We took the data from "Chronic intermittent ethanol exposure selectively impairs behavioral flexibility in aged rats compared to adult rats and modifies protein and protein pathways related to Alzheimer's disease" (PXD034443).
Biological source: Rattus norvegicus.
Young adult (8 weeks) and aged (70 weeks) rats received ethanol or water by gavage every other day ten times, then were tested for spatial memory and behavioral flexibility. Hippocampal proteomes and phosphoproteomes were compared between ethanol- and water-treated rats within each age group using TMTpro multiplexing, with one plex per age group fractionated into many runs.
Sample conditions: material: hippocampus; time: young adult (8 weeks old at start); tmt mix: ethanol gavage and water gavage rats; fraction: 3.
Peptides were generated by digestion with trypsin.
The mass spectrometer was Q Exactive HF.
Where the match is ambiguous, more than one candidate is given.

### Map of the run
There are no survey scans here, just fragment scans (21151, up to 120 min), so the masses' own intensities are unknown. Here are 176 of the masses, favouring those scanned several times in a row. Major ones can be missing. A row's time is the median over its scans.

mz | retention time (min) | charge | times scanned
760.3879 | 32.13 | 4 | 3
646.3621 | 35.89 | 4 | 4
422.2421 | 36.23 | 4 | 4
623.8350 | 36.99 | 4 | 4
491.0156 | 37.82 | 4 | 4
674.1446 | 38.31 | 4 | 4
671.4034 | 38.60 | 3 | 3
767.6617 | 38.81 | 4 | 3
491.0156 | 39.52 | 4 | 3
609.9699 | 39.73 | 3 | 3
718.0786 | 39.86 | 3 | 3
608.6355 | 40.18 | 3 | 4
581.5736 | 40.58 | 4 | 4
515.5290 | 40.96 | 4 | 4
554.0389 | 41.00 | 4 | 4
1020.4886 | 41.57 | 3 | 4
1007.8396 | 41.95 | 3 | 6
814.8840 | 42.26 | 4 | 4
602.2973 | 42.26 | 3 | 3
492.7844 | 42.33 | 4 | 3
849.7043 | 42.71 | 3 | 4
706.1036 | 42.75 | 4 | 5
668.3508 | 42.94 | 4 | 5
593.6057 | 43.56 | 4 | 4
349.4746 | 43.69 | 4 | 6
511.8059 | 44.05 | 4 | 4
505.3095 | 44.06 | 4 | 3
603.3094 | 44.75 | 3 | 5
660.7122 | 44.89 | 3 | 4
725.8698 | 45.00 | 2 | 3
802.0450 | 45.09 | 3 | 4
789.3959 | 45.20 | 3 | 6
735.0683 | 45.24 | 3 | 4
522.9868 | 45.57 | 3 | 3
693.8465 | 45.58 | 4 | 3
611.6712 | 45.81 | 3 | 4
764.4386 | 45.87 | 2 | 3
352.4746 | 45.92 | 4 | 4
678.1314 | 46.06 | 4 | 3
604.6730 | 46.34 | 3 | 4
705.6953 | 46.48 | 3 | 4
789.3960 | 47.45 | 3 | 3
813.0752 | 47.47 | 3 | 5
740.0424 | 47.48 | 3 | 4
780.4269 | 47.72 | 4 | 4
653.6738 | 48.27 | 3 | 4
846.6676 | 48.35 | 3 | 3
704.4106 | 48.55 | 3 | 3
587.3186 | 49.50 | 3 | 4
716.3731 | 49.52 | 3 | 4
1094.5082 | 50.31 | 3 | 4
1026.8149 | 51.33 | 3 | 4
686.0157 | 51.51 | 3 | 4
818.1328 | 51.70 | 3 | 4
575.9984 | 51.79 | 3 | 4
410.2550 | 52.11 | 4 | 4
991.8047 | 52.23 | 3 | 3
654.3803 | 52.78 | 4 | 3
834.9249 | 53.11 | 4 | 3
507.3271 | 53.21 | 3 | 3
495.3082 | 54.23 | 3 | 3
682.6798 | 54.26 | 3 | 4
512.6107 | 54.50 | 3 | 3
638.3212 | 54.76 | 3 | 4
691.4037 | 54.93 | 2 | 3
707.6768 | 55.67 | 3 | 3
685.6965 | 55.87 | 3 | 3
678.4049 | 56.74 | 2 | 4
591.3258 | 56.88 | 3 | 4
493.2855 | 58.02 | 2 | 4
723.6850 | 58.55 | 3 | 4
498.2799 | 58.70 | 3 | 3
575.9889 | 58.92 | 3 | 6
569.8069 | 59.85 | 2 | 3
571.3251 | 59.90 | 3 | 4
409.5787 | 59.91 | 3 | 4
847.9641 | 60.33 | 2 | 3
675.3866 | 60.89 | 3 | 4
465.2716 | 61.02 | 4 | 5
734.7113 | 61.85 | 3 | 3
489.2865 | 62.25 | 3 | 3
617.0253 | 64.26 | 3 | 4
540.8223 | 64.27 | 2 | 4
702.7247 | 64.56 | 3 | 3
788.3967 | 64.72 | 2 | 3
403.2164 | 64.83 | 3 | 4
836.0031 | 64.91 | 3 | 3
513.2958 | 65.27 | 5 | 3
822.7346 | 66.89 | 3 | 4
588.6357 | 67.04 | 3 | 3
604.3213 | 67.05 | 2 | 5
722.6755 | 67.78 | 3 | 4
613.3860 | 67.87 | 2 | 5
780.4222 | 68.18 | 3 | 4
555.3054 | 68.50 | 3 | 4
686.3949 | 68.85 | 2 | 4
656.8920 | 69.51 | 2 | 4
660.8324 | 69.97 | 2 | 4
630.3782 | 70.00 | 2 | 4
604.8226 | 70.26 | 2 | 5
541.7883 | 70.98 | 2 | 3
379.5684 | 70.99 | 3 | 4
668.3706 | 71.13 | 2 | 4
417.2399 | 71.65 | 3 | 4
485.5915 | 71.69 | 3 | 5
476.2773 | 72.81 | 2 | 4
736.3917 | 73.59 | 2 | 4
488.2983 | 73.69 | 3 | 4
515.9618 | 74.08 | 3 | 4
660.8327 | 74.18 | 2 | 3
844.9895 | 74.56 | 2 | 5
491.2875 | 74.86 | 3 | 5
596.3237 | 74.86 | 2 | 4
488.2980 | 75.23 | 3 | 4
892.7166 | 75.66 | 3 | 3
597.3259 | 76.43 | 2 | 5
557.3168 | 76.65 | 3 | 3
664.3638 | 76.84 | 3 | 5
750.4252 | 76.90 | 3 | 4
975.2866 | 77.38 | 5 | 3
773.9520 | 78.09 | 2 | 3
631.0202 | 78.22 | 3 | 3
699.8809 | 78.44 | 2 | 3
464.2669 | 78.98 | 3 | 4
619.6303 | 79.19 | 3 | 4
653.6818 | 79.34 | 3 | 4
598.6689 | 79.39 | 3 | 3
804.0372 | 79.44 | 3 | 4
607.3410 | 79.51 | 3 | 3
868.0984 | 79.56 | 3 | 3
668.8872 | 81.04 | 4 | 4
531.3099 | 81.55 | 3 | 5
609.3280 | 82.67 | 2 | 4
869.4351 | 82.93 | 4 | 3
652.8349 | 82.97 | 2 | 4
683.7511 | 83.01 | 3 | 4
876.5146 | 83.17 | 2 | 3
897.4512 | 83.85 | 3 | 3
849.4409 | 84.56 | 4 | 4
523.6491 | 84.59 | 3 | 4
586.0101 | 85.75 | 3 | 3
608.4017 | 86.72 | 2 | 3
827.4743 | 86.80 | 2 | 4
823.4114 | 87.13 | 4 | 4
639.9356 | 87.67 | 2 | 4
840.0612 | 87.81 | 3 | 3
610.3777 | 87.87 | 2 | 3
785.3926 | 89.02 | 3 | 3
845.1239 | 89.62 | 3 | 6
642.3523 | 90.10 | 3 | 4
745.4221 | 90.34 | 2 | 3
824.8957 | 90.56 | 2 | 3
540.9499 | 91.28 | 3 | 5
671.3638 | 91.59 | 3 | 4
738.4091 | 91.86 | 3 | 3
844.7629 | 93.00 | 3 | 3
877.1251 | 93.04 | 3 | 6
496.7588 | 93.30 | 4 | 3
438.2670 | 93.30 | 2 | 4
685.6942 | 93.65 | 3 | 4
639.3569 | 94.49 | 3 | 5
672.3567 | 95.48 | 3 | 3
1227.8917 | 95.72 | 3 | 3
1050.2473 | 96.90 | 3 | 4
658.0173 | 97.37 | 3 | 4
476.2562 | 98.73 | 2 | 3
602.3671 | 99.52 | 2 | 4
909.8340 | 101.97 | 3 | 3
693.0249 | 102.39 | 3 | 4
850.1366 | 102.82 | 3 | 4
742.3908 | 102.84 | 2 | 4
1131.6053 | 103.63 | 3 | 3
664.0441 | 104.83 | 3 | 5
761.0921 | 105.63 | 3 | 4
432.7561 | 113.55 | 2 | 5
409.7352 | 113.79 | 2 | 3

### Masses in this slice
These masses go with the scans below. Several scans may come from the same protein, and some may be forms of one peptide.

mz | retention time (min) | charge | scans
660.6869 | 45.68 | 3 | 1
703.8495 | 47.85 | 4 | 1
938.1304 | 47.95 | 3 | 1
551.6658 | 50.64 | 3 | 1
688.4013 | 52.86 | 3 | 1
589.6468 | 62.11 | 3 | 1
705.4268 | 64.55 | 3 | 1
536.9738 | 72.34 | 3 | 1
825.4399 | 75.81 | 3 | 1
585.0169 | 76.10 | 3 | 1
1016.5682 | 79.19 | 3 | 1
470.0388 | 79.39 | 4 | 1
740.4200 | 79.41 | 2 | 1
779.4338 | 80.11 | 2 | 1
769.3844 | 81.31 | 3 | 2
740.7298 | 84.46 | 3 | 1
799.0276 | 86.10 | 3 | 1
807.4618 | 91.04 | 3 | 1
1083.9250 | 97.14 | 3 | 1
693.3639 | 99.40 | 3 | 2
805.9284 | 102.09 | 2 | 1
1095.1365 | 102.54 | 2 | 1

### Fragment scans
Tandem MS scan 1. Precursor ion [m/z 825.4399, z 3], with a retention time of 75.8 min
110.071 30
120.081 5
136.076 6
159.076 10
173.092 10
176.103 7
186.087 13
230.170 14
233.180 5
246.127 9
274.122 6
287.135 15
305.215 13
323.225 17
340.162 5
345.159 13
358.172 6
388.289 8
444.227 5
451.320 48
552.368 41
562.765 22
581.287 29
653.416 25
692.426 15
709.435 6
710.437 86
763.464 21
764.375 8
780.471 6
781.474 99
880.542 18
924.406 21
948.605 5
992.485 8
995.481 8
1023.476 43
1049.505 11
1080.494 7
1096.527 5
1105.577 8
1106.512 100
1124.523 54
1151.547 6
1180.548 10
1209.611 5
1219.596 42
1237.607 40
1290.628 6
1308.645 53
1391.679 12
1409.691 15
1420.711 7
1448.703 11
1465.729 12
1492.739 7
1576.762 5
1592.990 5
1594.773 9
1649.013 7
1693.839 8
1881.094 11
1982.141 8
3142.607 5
Matched peaks:
- 451.320: y1
- 552.368: y2
- 653.416: y3
- 710.437: y4
- 781.474: y5
- 880.542: y6
- 274.122: b2
- 345.159: b3
- 444.227: b4
- 581.287: b5
- 924.406: b8
- 1023.476: b9
- 1124.523: b10
- 562.765: b10²⁺
- 1237.607: b11
- 1308.645: b12
- 1409.691: b13
- 1594.773: b15
- 1693.839: b16
- 692.426: y4-H2O
- 763.464: y5-H2O
- 1106.512: b10-H2O
- 1219.596: b11-H2O
- 1290.628: b12-H2O
- 1391.679: b13-H2O
- 1448.703: b14-H2O
- 1576.762: b15-H2O
- 246.127: a2
- 995.481: a9
- 1096.527: a10
- 1209.611: a11
- 159.076: internal TG
- 173.092: internal AT
- 186.087: internal GQ
- 287.135: internal TGQ
- 358.172: internal ATGQ
- 110.071: imm H
- 305.215: intact tag
ID: C[+57.0215]LAVHPDMVTIATGQVAGTTK[+304.2071]
Estimated probability: 99%

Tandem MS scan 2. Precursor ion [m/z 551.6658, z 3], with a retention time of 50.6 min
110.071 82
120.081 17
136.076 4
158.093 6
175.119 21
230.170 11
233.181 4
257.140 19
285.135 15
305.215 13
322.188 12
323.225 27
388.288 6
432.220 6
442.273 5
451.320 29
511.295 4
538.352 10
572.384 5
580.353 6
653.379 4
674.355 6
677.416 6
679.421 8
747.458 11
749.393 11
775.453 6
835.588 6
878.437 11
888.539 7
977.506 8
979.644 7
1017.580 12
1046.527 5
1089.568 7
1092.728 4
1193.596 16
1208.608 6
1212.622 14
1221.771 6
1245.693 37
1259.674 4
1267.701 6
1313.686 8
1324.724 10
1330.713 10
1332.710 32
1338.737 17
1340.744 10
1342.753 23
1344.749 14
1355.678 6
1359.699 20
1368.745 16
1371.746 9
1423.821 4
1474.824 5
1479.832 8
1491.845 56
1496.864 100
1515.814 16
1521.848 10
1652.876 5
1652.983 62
Matched peaks:
- 175.119: y1
- 432.220: y3
- 979.644: b3
- 1092.728: b4
- 1221.771: b5
- 158.093: y1-NH3
- 538.352: b4-NH3²⁺
- 1652.983: prec
- 305.215: intact tag
ID: [+304.2071]-IK[+304.2071]ELEQER
Estimated probability: 90%

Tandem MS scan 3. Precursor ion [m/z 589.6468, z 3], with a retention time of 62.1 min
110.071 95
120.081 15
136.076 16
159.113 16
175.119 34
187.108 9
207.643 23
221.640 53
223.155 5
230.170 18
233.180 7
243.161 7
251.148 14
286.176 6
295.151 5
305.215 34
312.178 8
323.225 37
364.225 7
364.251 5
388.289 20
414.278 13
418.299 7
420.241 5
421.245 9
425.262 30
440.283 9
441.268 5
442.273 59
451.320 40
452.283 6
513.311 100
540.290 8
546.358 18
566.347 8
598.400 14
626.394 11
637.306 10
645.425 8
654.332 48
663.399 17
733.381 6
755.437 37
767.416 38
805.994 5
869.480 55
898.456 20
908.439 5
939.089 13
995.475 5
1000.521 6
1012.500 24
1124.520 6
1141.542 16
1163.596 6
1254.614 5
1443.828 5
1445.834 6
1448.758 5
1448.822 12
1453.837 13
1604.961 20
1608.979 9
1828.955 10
Matched peaks:
- 175.119: y1
- 312.178: y2
- 425.262: y3
- 540.290: y4
- 654.332: y5
- 767.416: y6
- 898.456: y7
- 1012.500: y8
- 1141.542: y9
- 442.273: b1
- 221.640: b1²⁺
- 513.311: b2
- 626.394: b3
- 755.437: b4
- 869.480: b5
- 1000.521: b6
- 295.151: y2-NH3
- 637.306: y5-NH3
- 995.475: y8-NH3
- 1124.520: y9-NH3
- 414.278: a1
- 598.400: a3
- 223.155: internal LH-CO
- 251.148: internal LH
- 110.071: imm H
- 305.215: intact tag
ID: [+304.2071]-HALENMINDLHR
Estimated probability: 99%

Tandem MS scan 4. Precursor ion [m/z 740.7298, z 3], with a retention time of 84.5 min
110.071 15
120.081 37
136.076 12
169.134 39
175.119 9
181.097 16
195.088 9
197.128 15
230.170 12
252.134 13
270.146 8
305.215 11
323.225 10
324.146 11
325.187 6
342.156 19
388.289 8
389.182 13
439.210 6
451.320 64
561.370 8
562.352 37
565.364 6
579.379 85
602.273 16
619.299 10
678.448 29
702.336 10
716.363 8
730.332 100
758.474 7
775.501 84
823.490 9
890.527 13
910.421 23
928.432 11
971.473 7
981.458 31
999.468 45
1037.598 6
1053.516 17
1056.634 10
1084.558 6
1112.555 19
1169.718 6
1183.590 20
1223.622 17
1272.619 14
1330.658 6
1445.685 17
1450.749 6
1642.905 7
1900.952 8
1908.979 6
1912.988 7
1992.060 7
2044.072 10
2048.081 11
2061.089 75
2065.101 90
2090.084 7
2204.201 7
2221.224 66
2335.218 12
Matched peaks:
- 451.320: y1
- 579.379: y2
- 678.448: y3
- 775.501: y4
- 890.527: y5
- 1037.598: y6
- 195.088: b2
- 342.156: b3
- 439.210: b4
- 602.273: b5
- 730.332: b6
- 928.432: b8
- 999.468: b9
- 1112.555: b10
- 1183.590: b11
- 1330.658: b12
- 1445.685: b13
- 561.370: y2-H2O
- 562.352: y2-NH3
- 758.474: y4-NH3
- 2065.101: y16-H2O
- 324.146: b3-H2O
- 910.421: b8-H2O
- 981.458: b9-H2O
- 702.336: a6
- 971.473: a9
- 1084.558: a10
- 169.134: internal PV-CO
- 197.128: internal PV
- 252.134: internal PTA-H2O
- 270.146: internal PTA
- 325.187: internal PVQ
- 389.182: internal PYQ
- 110.071: imm H
- 120.081: imm F
- 136.076: imm Y
- 305.215: intact tag
ID: HGFPYQPTALAFDPVQK[+304.2071]
Estimated probability: 99%

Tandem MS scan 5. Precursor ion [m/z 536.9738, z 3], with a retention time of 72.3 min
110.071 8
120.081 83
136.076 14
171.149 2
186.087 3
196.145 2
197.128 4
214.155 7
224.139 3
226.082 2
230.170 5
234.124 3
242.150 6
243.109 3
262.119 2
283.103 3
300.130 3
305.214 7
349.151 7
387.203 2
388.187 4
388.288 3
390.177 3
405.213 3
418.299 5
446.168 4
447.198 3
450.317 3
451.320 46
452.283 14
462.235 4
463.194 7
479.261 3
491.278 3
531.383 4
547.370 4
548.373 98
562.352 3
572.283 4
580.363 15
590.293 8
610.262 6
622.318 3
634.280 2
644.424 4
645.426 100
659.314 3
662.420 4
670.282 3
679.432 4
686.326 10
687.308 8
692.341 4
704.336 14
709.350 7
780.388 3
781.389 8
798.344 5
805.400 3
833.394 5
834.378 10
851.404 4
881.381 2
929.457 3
Matched peaks:
- 451.320: y1
- 548.373: y2
- 645.426: y3
- 242.150: b2
- 405.213: b3
- 462.235: b4
- 590.293: b5
- 704.336: b6
- 851.404: b7
- 224.139: b2-H2O
- 387.203: b3-H2O
- 388.187: b3-NH3
- 572.283: b5-H2O
- 686.326: b6-H2O
- 687.308: b6-NH3
- 833.394: b7-H2O
- 834.378: b7-NH3
- 214.155: a2
- 186.087: internal GQ
- 234.124: internal NF-CO
- 243.109: internal QN
- 262.119: internal NF
- 300.130: internal GQN
- 349.151: internal YGQ
- 390.177: internal QNF
- 447.198: internal GQNF
- 463.194: internal YGQN
- 120.081: imm F
- 136.076: imm Y
- 305.214: intact tag
ID: QIYGQNFIPPK[+304.2071]
Estimated probability: 99%

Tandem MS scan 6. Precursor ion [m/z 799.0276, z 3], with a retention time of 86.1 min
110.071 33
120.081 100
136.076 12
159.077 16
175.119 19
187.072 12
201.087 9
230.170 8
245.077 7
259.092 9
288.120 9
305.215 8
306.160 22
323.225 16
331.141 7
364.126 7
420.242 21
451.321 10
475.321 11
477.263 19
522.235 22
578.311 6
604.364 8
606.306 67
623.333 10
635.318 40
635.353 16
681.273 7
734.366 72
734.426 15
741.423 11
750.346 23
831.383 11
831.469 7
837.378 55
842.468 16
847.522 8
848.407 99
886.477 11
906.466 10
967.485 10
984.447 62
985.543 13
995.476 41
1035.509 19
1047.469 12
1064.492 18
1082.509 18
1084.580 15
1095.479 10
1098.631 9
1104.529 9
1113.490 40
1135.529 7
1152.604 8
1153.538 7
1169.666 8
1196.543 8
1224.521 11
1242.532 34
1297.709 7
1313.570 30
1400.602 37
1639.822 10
Matched peaks:
- 175.119: y1
- 306.160: y2
- 522.235: y4
- 635.318: y5
- 750.346: y6
- 837.378: y7
- 984.447: y8
- 1113.490: y9
- 1242.532: y10
- 1313.570: y11
- 1400.602: y12
- 420.242: b1
- 477.263: b2
- 606.306: b3
- 734.366: b4
- 848.407: b5
- 995.476: b6
- 1082.509: b7
- 1153.538: b8
- 1095.479: y9-H2O
- 1224.521: y10-H2O
- 831.383: b5-NH3
- 1064.492: b7-H2O
- 1135.529: b8-H2O
- 578.311: a3
- 967.485: a6
- 159.077: internal SA
- 187.072: internal GE
- 201.087: internal AE
- 259.092: internal EE
- 288.120: internal SAE
- 120.081: imm F
- 305.215: intact tag
ID: [+304.2071]-DGEQNFSAEEFSDISEMR
Estimated probability: 99%

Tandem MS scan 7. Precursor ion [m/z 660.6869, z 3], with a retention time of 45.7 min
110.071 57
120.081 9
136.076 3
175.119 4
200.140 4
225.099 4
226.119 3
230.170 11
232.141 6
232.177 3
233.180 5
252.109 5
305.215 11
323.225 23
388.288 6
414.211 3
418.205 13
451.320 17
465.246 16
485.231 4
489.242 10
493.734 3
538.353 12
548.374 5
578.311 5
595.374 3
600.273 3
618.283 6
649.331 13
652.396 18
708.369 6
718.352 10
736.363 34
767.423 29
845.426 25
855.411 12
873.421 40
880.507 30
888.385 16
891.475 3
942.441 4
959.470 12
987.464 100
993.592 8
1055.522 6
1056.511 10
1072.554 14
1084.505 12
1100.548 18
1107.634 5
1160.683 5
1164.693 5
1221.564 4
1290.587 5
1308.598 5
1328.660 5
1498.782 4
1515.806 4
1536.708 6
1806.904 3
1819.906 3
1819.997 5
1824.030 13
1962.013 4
Matched peaks:
- 451.320: y1
- 538.353: y2
- 652.396: y3
- 767.423: y4
- 880.507: y5
- 993.592: y6
- 1107.634: y7
- 1515.806: y11
- 465.246: b1
- 649.331: b3
- 736.363: b4
- 873.421: b5
- 987.464: b6
- 1100.548: b7
- 1328.660: b9
- 1498.782: y11-NH3
- 718.352: b4-H2O
- 855.411: b5-H2O
- 485.231: b6-H2O²⁺
- 708.369: a4
- 845.426: a5
- 959.470: a6
- 1072.554: a7
- 225.099: internal SH
- 252.109: internal HN
- 110.071: imm H
- 305.215: intact tag
ID: [+304.2071]-C[+57.0215]PSSHNILDNSK[+304.2071]
Estimated probability: 99%

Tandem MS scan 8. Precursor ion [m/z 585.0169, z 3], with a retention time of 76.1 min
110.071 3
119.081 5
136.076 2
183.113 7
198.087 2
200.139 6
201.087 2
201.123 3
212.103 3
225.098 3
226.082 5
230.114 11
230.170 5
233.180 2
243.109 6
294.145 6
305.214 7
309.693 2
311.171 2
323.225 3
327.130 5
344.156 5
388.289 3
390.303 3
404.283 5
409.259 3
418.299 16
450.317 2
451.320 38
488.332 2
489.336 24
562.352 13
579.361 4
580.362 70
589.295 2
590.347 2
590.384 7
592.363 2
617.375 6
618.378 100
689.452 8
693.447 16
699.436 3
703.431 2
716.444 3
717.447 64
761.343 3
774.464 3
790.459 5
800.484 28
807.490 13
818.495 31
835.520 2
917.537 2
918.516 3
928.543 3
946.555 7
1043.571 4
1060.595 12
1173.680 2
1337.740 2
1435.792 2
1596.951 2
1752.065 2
Matched peaks:
- 451.320: y1
- 580.362: y2
- 693.447: y3
- 807.490: y4
- 418.299: b1
- 489.336: b2
- 618.378: b3
- 717.447: b4
- 818.495: b5
- 946.555: b6
- 1060.595: b7
- 1173.680: b8
- 562.352: y2-H2O
- 790.459: y4-NH3
- 917.537: y5-H2O
- 918.516: y5-NH3
- 699.436: b4-H2O
- 800.484: b5-H2O
- 928.543: b6-H2O
- 1043.571: b7-NH3
- 390.303: a1
- 590.384: a3
- 689.452: a4
- 183.113: internal VT-H2O
- 201.087: internal AE
- 201.123: internal VT
- 212.103: internal TQ-H2O
- 230.114: internal TQ
- 243.109: internal QN
- 344.156: internal TQN
- 305.214: intact tag
ID: [+304.2071]-LAEVTQNIEK[+304.2071]
Estimated probability: 99%

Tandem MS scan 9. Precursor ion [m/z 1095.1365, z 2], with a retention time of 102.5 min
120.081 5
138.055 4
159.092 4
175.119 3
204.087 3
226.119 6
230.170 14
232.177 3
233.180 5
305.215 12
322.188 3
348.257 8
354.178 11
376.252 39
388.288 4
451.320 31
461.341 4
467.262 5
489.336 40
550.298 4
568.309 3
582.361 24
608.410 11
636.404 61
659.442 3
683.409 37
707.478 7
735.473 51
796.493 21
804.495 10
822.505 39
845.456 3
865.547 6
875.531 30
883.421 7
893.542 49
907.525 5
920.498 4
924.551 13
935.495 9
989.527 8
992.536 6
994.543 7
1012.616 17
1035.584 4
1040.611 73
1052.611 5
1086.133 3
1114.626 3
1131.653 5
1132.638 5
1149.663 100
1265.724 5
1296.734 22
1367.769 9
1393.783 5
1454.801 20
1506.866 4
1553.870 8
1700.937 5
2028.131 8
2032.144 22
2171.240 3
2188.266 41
Matched peaks:
- 451.320: y1
- 582.361: y2
- 683.409: y3
- 796.493: y4
- 924.551: y5
- 1052.611: y6
- 1149.663: y7
- 1296.734: y8
- 1367.769: y9
- 1454.801: y10
- 1553.870: y11
- 1700.937: y12
- 376.252: b1
- 489.336: b2
- 636.404: b3
- 735.473: b4
- 822.505: b5
- 893.542: b6
- 1040.611: b7
- 1265.724: b9
- 1393.783: b10
- 1506.866: b11
- 1035.584: y6-NH3
- 1131.653: y7-H2O
- 1132.638: y7-NH3
- 804.495: b5-H2O
- 875.531: b6-H2O
- 348.257: a1
- 461.341: a2
- 608.410: a3
- 707.478: a4
- 865.547: a6
- 1012.616: a7
- 1086.133: prec-H2O²⁺
- 226.119: internal PQ
- 354.178: internal PQQ
- 467.262: internal PQQL
- 568.309: internal PQQLT
- 120.081: imm F
- 305.215: intact tag
ID: [+304.2071]-ALFVSAFPQQLTMK[+304.2071]
Estimated probability: 99%

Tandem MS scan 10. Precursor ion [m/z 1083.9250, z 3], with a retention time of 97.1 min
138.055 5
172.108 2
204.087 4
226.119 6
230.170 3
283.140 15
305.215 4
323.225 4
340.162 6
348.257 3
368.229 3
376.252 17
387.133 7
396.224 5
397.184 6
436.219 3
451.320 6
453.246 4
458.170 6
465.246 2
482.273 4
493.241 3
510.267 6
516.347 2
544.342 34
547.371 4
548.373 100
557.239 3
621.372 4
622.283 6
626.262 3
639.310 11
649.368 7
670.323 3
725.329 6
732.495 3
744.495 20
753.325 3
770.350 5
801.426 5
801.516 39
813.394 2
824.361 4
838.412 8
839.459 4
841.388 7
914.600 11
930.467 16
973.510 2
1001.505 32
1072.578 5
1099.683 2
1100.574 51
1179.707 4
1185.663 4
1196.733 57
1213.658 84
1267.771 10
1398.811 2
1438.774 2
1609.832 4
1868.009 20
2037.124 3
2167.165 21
Matched peaks:
- 451.320: y1
- 548.373: y2
- 744.495: y4
- 801.516: y5
- 914.600: y6
- 1099.683: y8
- 1196.733: y9
- 1267.771: y10
- 1398.811: y11
- 2037.124: y17
- 376.252: b1
- 544.342: b3
- 801.426: b5
- 930.467: b6
- 1001.505: b7
- 1100.574: b8
- 1213.658: b9
- 1438.774: b11
- 1609.832: b13
- 1179.707: y9-NH3
- 348.257: a1
- 516.347: a3
- 973.510: a7
- 1072.578: a8
- 1185.663: a9
- 226.119: internal PQ
- 283.140: internal PGQ
- 340.162: internal PQN
- 387.133: internal PC[+57.0215]E
- 396.224: internal PGQL
- 397.184: internal PQNG
- 453.246: internal LPQN
- 458.170: internal APC[+57.0215]E
- 510.267: internal PQNGL
- 557.239: internal PC[+57.0215]EAV
- 626.262: internal PAPC[+57.0215]EA
- 639.310: internal PQNGLE
- 670.323: internal PC[+57.0215]EAVL
- 305.215: intact tag
ID: [+304.2071]-APAPC[+57.0215]EAVLPQNGLEMAPGQLGPVPK[+304.2071]
Estimated probability: 99%

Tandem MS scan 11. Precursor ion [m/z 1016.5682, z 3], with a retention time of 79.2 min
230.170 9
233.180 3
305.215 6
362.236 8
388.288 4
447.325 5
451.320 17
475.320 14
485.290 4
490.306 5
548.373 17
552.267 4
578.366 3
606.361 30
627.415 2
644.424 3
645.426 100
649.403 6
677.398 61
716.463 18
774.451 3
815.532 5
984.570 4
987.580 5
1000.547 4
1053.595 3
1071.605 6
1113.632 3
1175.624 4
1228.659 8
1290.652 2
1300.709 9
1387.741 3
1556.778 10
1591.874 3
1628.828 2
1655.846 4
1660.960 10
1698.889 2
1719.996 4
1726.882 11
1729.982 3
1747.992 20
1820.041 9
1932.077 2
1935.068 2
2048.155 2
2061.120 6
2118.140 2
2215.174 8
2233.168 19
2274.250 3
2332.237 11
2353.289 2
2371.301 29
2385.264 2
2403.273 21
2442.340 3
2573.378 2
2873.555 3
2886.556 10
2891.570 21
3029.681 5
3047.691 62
Matched peaks:
- 451.320: y1
- 548.373: y2
- 645.426: y3
- 716.463: y4
- 815.532: y5
- 987.580: y7
- 1300.709: y10
- 1387.741: y11
- 1820.041: y12
- 1935.068: y13
- 2048.155: y14
- 2274.250: y16
- 2371.301: y17
- 2442.340: y18
- 2573.378: y19
- 362.236: b1
- 475.320: b2
- 606.361: b3
- 677.398: b4
- 774.451: b5
- 1000.547: b7
- 1113.632: b8
- 1228.659: b9
- 1660.960: b10
- 1747.992: b11
- 1932.077: b13
- 2061.120: b14
- 2118.140: b15
- 2233.168: b16
- 2332.237: b17
- 2403.273: b18
- 627.415: y3-H2O
- 485.290: y7-H2O²⁺
- 2353.289: y17-H2O
- 1729.982: b11-H2O
- 2215.174: b16-H2O
- 2385.264: b18-H2O
- 447.325: a2
- 578.366: a3
- 649.403: a4
- 1719.996: a11
- 3047.691: prec
- 552.267: internal PPEID
- 984.570: internal PPEIDK[+304.2071]
- 305.215: intact tag
ID: [+304.2071]-GIMAPPEIDK[+304.2071]SPSEGDVAPPK[+304.2071]
Estimated probability: 99%

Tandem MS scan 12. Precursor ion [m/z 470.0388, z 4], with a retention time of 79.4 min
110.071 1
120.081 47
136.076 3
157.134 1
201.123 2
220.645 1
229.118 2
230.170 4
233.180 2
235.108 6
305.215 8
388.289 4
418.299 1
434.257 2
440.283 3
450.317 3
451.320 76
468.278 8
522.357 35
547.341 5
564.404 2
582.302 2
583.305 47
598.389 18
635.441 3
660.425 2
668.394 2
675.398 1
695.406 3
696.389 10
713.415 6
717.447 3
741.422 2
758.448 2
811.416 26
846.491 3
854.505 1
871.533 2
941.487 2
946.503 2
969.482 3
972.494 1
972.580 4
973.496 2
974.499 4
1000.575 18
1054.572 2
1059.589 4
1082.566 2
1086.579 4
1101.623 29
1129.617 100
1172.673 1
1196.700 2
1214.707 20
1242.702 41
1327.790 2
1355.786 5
Matched peaks:
- 451.320: y1
- 522.357: y2
- 635.441: y3
- 758.448: b4
- 871.533: b5
- 1000.575: b6
- 1129.617: b7
- 1242.702: b8
- 1355.786: b9
- 1327.790: y9-H2O
- 741.422: b4-NH3
- 854.505: b5-NH3
- 972.580: a6
- 1101.623: a7
- 1214.707: a8
- 305.215: intact tag
ID: [+304.2071]-ARPELEELLAK[+304.2071]
Estimated probability: 99%

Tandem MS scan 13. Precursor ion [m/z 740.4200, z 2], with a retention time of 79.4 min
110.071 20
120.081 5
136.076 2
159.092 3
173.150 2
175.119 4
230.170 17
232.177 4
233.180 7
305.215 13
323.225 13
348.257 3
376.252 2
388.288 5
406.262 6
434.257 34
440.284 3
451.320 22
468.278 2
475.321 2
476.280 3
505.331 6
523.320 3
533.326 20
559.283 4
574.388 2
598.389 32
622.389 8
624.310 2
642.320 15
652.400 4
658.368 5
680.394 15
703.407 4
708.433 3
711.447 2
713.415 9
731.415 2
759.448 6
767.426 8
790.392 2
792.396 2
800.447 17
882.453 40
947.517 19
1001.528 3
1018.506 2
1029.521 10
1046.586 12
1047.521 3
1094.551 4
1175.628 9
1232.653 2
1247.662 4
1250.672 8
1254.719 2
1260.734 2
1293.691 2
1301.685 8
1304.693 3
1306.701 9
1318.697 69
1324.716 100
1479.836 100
Matched peaks:
- 451.320: y1
- 598.389: y2
- 713.415: y3
- 800.447: y4
- 947.517: y5
- 1046.586: y6
- 434.257: b1
- 533.326: b2
- 680.394: b3
- 767.426: b4
- 882.453: b5
- 1029.521: b6
- 406.262: a1
- 505.331: a2
- 652.400: a3
- 1001.528: a6
- 731.415: prec-H2O²⁺
- 1479.836: prec
- 120.081: imm F
- 305.215: intact tag
ID: [+304.2071]-EVFSDFK[+304.2071]
Estimated probability: 99%

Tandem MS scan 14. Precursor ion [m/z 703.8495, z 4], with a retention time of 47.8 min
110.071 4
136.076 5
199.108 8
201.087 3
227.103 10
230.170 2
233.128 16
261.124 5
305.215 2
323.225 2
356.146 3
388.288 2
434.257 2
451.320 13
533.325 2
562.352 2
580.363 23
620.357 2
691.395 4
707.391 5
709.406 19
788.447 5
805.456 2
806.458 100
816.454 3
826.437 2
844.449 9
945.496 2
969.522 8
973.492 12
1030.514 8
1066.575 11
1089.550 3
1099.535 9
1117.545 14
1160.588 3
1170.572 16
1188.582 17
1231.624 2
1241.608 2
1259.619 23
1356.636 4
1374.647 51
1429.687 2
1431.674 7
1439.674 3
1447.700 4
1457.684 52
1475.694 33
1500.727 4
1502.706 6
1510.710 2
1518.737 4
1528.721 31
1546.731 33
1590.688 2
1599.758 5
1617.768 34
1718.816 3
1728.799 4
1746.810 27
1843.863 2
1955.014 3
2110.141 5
Matched peaks:
- 451.320: y1
- 580.363: y2
- 709.406: y3
- 806.458: y4
- 969.522: y5
- 1066.575: y6
- 434.257: b1
- 533.325: b2
- 620.357: b3
- 707.391: b4
- 844.449: b5
- 973.492: b6
- 1030.514: b7
- 1117.545: b8
- 1188.582: b9
- 1259.619: b10
- 1374.647: b11
- 1475.694: b12
- 1546.731: b13
- 1617.768: b14
- 1746.810: b15
- 1843.863: b16
- 562.352: y2-H2O
- 691.395: y3-H2O
- 788.447: y4-H2O
- 826.437: b5-H2O
- 1099.535: b8-H2O
- 1170.572: b9-H2O
- 1241.608: b10-H2O
- 1356.636: b11-H2O
- 1457.684: b12-H2O
- 1528.721: b13-H2O
- 1599.758: b14-H2O
- 1728.799: b15-H2O
- 816.454: a5
- 945.496: a6
- 1089.550: a8
- 1160.588: a9
- 1231.624: a10
- 1447.700: a12
- 1518.737: a13
- 1718.816: a15
- 199.108: internal EP-CO
- 201.087: internal AE
- 227.103: internal EP
- 233.128: internal PY-CO
- 261.124: internal PY
- 356.146: internal PEE
- 110.071: imm H
- 136.076: imm Y
- 305.215: intact tag
ID: [+304.2071]-EVSSHEGSAADTAAEPYPEEK[+304.2071]
Estimated probability: 99%

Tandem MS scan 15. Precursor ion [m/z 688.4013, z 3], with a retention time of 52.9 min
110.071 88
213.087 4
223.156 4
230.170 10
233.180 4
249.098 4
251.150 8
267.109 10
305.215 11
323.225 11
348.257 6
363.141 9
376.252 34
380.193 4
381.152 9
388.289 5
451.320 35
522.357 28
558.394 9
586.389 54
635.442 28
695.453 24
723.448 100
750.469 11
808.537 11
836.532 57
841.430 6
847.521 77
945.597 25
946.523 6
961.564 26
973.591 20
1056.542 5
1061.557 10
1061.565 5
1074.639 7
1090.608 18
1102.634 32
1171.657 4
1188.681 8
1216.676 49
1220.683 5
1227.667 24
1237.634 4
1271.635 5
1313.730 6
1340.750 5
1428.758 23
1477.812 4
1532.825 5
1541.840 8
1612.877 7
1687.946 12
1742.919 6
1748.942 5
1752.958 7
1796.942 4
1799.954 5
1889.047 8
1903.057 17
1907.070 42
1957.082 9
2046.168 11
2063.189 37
Matched peaks:
- 451.320: y1
- 522.357: y2
- 635.442: y3
- 750.469: y4
- 847.521: y5
- 961.564: y6
- 1090.608: y7
- 1227.667: y8
- 1340.750: y9
- 1477.812: y10
- 1687.946: y12
- 376.252: b1
- 586.389: b3
- 723.448: b4
- 836.532: b5
- 973.591: b6
- 1102.634: b7
- 1216.676: b8
- 1313.730: b9
- 1428.758: b10
- 1541.840: b11
- 1612.877: b12
- 348.257: a1
- 558.394: a3
- 695.453: a4
- 808.537: a5
- 945.597: a6
- 1074.639: a7
- 1188.681: a8
- 2063.189: prec
- 213.087: internal PD
- 223.156: internal LH-CO
- 249.098: internal HE-H2O
- 251.150: internal LH
- 267.109: internal HE
- 363.141: internal HEN-H2O
- 380.193: internal LHE
- 381.152: internal HEN
- 110.071: imm H
- 305.215: intact tag
ID: [+304.2071]-APLHLHENPDLAK[+304.2071]
Estimated probability: 99%

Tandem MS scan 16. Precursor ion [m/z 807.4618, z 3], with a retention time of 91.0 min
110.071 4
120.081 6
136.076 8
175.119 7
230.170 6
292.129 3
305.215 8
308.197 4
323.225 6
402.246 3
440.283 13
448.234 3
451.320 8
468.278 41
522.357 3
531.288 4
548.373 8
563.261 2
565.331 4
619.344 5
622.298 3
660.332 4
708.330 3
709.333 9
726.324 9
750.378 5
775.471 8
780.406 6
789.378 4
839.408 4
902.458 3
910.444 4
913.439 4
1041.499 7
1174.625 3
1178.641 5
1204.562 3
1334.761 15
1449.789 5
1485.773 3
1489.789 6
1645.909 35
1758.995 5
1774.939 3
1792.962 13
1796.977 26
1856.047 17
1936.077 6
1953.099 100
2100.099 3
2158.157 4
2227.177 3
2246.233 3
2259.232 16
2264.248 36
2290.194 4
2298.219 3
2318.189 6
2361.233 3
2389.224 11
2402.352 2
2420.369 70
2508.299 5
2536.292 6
Matched peaks:
- 175.119: y1
- 402.246: y3
- 531.288: y4
- 660.332: y5
- 789.378: y6
- 902.458: y7
- 1334.761: y8
- 1449.789: y9
- 1645.909: y11
- 1758.995: y12
- 1856.047: y13
- 1953.099: y14
- 468.278: b1
- 565.331: b2
- 775.471: b4
- 1936.077: y14-NH3
- 440.283: a1
- 2420.369: prec
- 308.197: internal PPL
- 619.344: internal PPLPVD
- 136.076: imm Y
- 305.215: intact tag
ID: [+304.2071]-YPPLPVDK[+304.2071]LEEEINR
Estimated probability: 99%

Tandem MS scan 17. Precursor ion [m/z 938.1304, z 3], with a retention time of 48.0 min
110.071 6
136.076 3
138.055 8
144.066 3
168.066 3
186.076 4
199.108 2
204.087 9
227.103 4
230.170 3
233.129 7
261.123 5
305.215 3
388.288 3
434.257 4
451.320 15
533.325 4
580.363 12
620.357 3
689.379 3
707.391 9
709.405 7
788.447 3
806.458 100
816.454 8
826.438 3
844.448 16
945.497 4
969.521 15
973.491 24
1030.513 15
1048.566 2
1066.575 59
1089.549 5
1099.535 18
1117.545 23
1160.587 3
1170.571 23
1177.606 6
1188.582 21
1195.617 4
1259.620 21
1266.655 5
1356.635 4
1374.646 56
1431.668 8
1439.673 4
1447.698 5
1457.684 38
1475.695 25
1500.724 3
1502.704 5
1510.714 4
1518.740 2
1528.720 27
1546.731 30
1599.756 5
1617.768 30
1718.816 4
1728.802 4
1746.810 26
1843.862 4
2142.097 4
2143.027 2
Same neutral mass as scan 14, in a different charge state and at about the same time. Shared peaks include that scan's b15, b16, y1, y2, y3, y4, y5 and y6.
Matched peaks:
- 451.320: y1
- 580.363: y2
- 709.405: y3
- 806.458: y4
- 969.521: y5
- 1066.575: y6
- 1195.617: y7
- 1266.655: y8
- 434.257: b1
- 533.325: b2
- 620.357: b3
- 707.391: b4
- 844.448: b5
- 973.491: b6
- 1030.513: b7
- 1117.545: b8
- 1188.582: b9
- 1259.620: b10
- 1374.646: b11
- 1475.695: b12
- 1546.731: b13
- 1617.768: b14
- 1746.810: b15
- 1843.862: b16
- 788.447: y4-H2O
- 1048.566: y6-H2O
- 1177.606: y7-H2O
- 689.379: b4-H2O
- 826.438: b5-H2O
- 1099.535: b8-H2O
- 1170.571: b9-H2O
- 1356.635: b11-H2O
- 1457.684: b12-H2O
- 1528.720: b13-H2O
- 1599.756: b14-H2O
- 1728.802: b15-H2O
- 816.454: a5
- 945.497: a6
- 1089.549: a8
- 1160.587: a9
- 1447.698: a12
- 1518.740: a13
- 1718.816: a15
- 199.108: internal EP-CO
- 227.103: internal EP
- 233.129: internal PY-CO
- 261.123: internal PY
- 110.071: imm H
- 136.076: imm Y
- 305.215: intact tag
ID: [+304.2071]-EVSSHEGSAADTAAEPYPEEK[+304.2071]
Estimated probability: 99%

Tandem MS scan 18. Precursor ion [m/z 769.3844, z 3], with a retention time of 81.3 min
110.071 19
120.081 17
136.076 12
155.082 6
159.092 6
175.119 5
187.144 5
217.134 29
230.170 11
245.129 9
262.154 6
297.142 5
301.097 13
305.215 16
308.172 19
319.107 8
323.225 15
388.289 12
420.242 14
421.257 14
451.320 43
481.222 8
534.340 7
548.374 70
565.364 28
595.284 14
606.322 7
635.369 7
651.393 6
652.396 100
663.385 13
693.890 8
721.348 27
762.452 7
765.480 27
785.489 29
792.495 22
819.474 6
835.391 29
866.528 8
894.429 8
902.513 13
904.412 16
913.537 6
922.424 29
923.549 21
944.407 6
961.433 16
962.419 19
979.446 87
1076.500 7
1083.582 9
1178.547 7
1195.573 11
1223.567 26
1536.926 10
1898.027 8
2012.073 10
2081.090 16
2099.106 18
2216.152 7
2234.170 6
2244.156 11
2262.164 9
Matched peaks:
- 451.320: y1
- 565.364: y2
- 652.396: y3
- 765.480: y4
- 866.528: y5
- 923.549: y6
- 1083.582: y7
- 420.242: b1
- 606.322: b2
- 721.348: b3
- 835.391: b4
- 922.424: b5
- 979.446: b6
- 1076.500: b7
- 1223.567: b8
- 635.369: y3-NH3
- 904.412: b5-H2O
- 961.433: b6-H2O
- 962.419: b6-NH3
- 894.429: a5
- 1195.573: a8
- 155.082: internal GP
- 217.134: internal PF-CO
- 245.129: internal PF
- 301.097: internal C[+57.0215]GT-H2O
- 319.107: internal C[+57.0215]GT
- 120.081: imm F
- 159.092: imm W
- 305.215: intact tag
ID: [+304.2071]-DWDNSGPFC[+57.0215]GTISNK[+304.2071]
Estimated probability: 99%

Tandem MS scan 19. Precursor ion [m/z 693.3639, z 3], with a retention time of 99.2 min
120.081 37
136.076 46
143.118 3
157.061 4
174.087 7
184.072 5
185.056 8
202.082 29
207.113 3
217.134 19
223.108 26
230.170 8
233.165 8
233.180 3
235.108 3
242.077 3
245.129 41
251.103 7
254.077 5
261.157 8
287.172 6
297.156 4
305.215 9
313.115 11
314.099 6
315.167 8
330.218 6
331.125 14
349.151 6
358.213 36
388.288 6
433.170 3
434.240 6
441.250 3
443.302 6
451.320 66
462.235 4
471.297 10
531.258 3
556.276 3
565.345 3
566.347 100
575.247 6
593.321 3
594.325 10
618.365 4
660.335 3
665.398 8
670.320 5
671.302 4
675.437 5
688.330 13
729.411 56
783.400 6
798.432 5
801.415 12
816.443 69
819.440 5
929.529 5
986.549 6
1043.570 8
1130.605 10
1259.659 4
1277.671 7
Matched peaks:
- 451.320: y1
- 566.347: y2
- 729.411: y3
- 816.443: y4
- 929.529: y5
- 986.549: y6
- 1043.570: y7
- 1130.605: y8
- 1277.671: y9
- 202.082: b2
- 331.125: b3
- 575.247: b5
- 688.330: b6
- 801.415: b7
- 798.432: y4-H2O
- 1259.659: y9-H2O
- 184.072: b2-H2O
- 185.056: b2-NH3
- 313.115: b3-H2O
- 314.099: b3-NH3
- 670.320: b6-H2O
- 671.302: b6-NH3
- 783.400: b7-H2O
- 174.087: a2
- 660.335: a6
- 207.113: internal FS-CO
- 217.134: internal PF-CO
- 223.108: internal SY-CO
- 235.108: internal FS
- 245.129: internal PF
- 251.103: internal SY
- 315.167: internal SGGL
- 349.151: internal FSGG
- 358.213: internal PFI
- 471.297: internal PFII
- 618.365: internal PFIIF
- 120.081: imm F
- 136.076: imm Y
- 305.215: intact tag
ID: NSEPFIIFSGGLSYDK[+304.2071]
Estimated probability: 99%

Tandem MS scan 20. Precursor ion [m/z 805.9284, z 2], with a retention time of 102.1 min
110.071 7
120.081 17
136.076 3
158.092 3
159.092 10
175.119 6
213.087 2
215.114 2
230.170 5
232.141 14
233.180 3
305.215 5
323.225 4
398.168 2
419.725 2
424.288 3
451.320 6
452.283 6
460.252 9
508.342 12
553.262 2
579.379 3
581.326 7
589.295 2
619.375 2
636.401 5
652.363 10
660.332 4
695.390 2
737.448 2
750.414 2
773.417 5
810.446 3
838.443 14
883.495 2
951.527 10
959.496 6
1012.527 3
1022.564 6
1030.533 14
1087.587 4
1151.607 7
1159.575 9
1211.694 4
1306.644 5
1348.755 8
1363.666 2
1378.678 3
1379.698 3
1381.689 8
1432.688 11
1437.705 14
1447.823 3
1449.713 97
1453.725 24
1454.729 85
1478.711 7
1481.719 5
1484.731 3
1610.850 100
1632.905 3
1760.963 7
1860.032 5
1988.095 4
Matched peaks:
- 175.119: y1
- 232.141: y2
- 460.252: y4
- 589.295: y5
- 660.332: y6
- 773.417: y7
- 959.496: y8
- 1030.533: y9
- 1159.575: y10
- 452.283: b1
- 581.326: b2
- 652.363: b3
- 838.443: b4
- 951.527: b5
- 1022.564: b6
- 1151.607: b7
- 158.092: y1-NH3
- 215.114: y2-NH3
- 1012.527: y9-H2O
- 424.288: a1
- 810.446: a4
- 1610.850: prec
- 120.081: imm F
- 159.092: imm W
- 305.215: intact tag
ID: [+304.2071]-FEAWLAEVEGR
Estimated probability: 99%

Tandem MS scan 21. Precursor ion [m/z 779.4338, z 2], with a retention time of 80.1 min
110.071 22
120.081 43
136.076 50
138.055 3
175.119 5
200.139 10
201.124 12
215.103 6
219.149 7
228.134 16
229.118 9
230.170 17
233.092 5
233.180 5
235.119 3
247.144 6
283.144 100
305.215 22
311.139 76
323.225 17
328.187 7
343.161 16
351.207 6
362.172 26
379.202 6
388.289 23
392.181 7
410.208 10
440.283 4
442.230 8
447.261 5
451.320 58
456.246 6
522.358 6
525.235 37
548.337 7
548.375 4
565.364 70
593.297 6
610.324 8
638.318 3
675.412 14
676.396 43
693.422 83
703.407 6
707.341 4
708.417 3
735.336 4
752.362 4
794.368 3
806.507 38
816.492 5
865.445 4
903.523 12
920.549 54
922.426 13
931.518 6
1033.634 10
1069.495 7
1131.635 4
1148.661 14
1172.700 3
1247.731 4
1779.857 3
Matched peaks:
- 451.320: y1
- 565.364: y2
- 693.422: y3
- 806.507: y4
- 920.549: y5
- 1033.634: y6
- 1148.661: y7
- 1247.731: y8
- 311.139: b2
- 410.208: b3
- 525.235: b4
- 638.318: b5
- 752.362: b6
- 865.445: b7
- 548.337: y2-NH3
- 675.412: y3-H2O
- 676.396: y3-NH3
- 903.523: y5-NH3
- 1131.635: y7-NH3
- 735.336: b6-NH3
- 283.144: a2
- 610.324: a5
- 200.139: internal IN-CO
- 201.124: internal DI-CO
- 215.103: internal VD
- 219.149: internal FV-CO
- 228.134: internal IN
- 229.118: internal DI
- 247.144: internal FV
- 328.187: internal VDI
- 343.161: internal DIN
- 362.172: internal FVD
- 442.230: internal VDIN
- 456.246: internal DINI
- 120.081: imm F
- 136.076: imm Y
- 305.215: intact tag
ID: YFVDINIQNK[+304.2071]
Estimated probability: 99%

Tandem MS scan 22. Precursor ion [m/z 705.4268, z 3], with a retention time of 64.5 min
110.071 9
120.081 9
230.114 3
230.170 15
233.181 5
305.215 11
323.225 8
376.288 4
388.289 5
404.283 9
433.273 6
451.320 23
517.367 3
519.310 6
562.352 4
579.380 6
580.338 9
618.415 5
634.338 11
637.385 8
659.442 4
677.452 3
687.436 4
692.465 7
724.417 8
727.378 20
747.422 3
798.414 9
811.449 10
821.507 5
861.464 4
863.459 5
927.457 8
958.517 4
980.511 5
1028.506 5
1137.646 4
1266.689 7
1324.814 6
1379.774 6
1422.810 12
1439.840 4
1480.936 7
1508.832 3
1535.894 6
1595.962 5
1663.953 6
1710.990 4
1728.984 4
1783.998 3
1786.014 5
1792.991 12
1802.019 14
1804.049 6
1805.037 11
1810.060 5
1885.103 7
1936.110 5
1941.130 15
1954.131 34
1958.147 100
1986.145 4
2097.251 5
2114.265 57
Matched peaks:
- 451.320: y1
- 579.380: y2
- 692.465: y3
- 821.507: y4
- 1480.936: y7
- 1595.962: y8
- 1710.990: y9
- 404.283: b1
- 519.310: b2
- 634.338: b3
- 747.422: b4
- 861.464: b5
- 1422.810: b7
- 1535.894: b8
- 1663.953: b9
- 562.352: y2-NH3
- 376.288: a1
- 2114.265: prec
- 305.215: intact tag
ID: [+304.2071]-VDDLNK[+304.2071]EIQK[+304.2071]
Estimated probability: 99%

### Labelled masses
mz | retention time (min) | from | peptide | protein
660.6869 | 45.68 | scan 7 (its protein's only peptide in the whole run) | [+304.2071]-C[+57.0215]PSSHNILDNSK[+304.2071] | Nt5c3b (rests on one peptide)
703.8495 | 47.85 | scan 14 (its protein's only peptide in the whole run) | [+304.2071]-EVSSHEGSAADTAAEPYPEEK[+304.2071] | Micu1 (rests on one peptide)
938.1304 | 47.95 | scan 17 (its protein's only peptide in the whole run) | [+304.2071]-EVSSHEGSAADTAAEPYPEEK[+304.2071] | Micu1 (rests on one peptide)
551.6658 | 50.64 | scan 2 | [+304.2071]-IK[+304.2071]ELEQER | Smndc1
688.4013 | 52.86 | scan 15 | [+304.2071]-APLHLHENPDLAK[+304.2071] | Nckap1l
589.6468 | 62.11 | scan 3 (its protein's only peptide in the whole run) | [+304.2071]-HALENMINDLHR | Kcnt2 (rests on one peptide)
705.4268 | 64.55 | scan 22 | [+304.2071]-VDDLNK[+304.2071]EIQK[+304.2071] | Fnbp1
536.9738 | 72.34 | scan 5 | QIYGQNFIPPK[+304.2071] | Atp2b3
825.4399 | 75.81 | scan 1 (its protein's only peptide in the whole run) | C[+57.0215]LAVHPDMVTIATGQVAGTTK[+304.2071] | Eml2 (rests on one peptide)
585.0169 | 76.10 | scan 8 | [+304.2071]-LAEVTQNIEK[+304.2071] | Fnbp1
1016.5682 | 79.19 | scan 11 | [+304.2071]-GIMAPPEIDK[+304.2071]SPSEGDVAPPK[+304.2071] | Cracdl
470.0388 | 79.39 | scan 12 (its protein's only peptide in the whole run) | [+304.2071]-ARPELEELLAK[+304.2071] | Mrpl48 (rests on one peptide)
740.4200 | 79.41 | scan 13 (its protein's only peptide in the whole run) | [+304.2071]-EVFSDFK[+304.2071] | Ube4b (rests on one peptide)
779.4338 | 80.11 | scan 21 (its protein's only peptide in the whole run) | YFVDINIQNK[+304.2071] | Snph (rests on one peptide)
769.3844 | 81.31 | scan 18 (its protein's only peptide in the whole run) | [+304.2071]-DWDNSGPFC[+57.0215]GTISNK[+304.2071] | Pals2 (rests on one peptide)
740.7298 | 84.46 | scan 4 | HGFPYQPTALAFDPVQK[+304.2071] | Stxbp5l
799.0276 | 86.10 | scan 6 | [+304.2071]-DGEQNFSAEEFSDISEMR | Nckap1l
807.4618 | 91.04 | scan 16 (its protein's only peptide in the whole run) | [+304.2071]-YPPLPVDK[+304.2071]LEEEINR | Ptpra (rests on one peptide)
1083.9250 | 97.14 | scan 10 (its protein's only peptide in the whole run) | [+304.2071]-APAPC[+57.0215]EAVLPQNGLEMAPGQLGPVPK[+304.2071] | Lmtk3 (rests on one peptide)
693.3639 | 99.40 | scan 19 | NSEPFIIFSGGLSYDK[+304.2071] | Stxbp5l
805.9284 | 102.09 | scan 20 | [+304.2071]-FEAWLAEVEGR | Fnbp1
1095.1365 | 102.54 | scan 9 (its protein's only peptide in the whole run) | [+304.2071]-ALFVSAFPQQLTMK[+304.2071] | Etl4 (rests on one peptide)

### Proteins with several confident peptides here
- Scans 4 and 19: 2 peptides of Syntaxin binding protein 5L (Stxbp5l, D3ZU84). These scans cover residues 66-82 and 317-332 of its 1185 residues.
- Scans 6 and 15: 2 peptides of NCK associated protein 1 like (Nckap1l, A0ABK0L3V1). These scans cover residues 501-513 and 821-838 of its 1172 residues.
- Scans 8, 20 and 22: 3 peptides of Formin-binding protein 1 (Fnbp1, Q8R511). These scans cover residues 417-426, 457-466 and 474-484 of its 616 residues.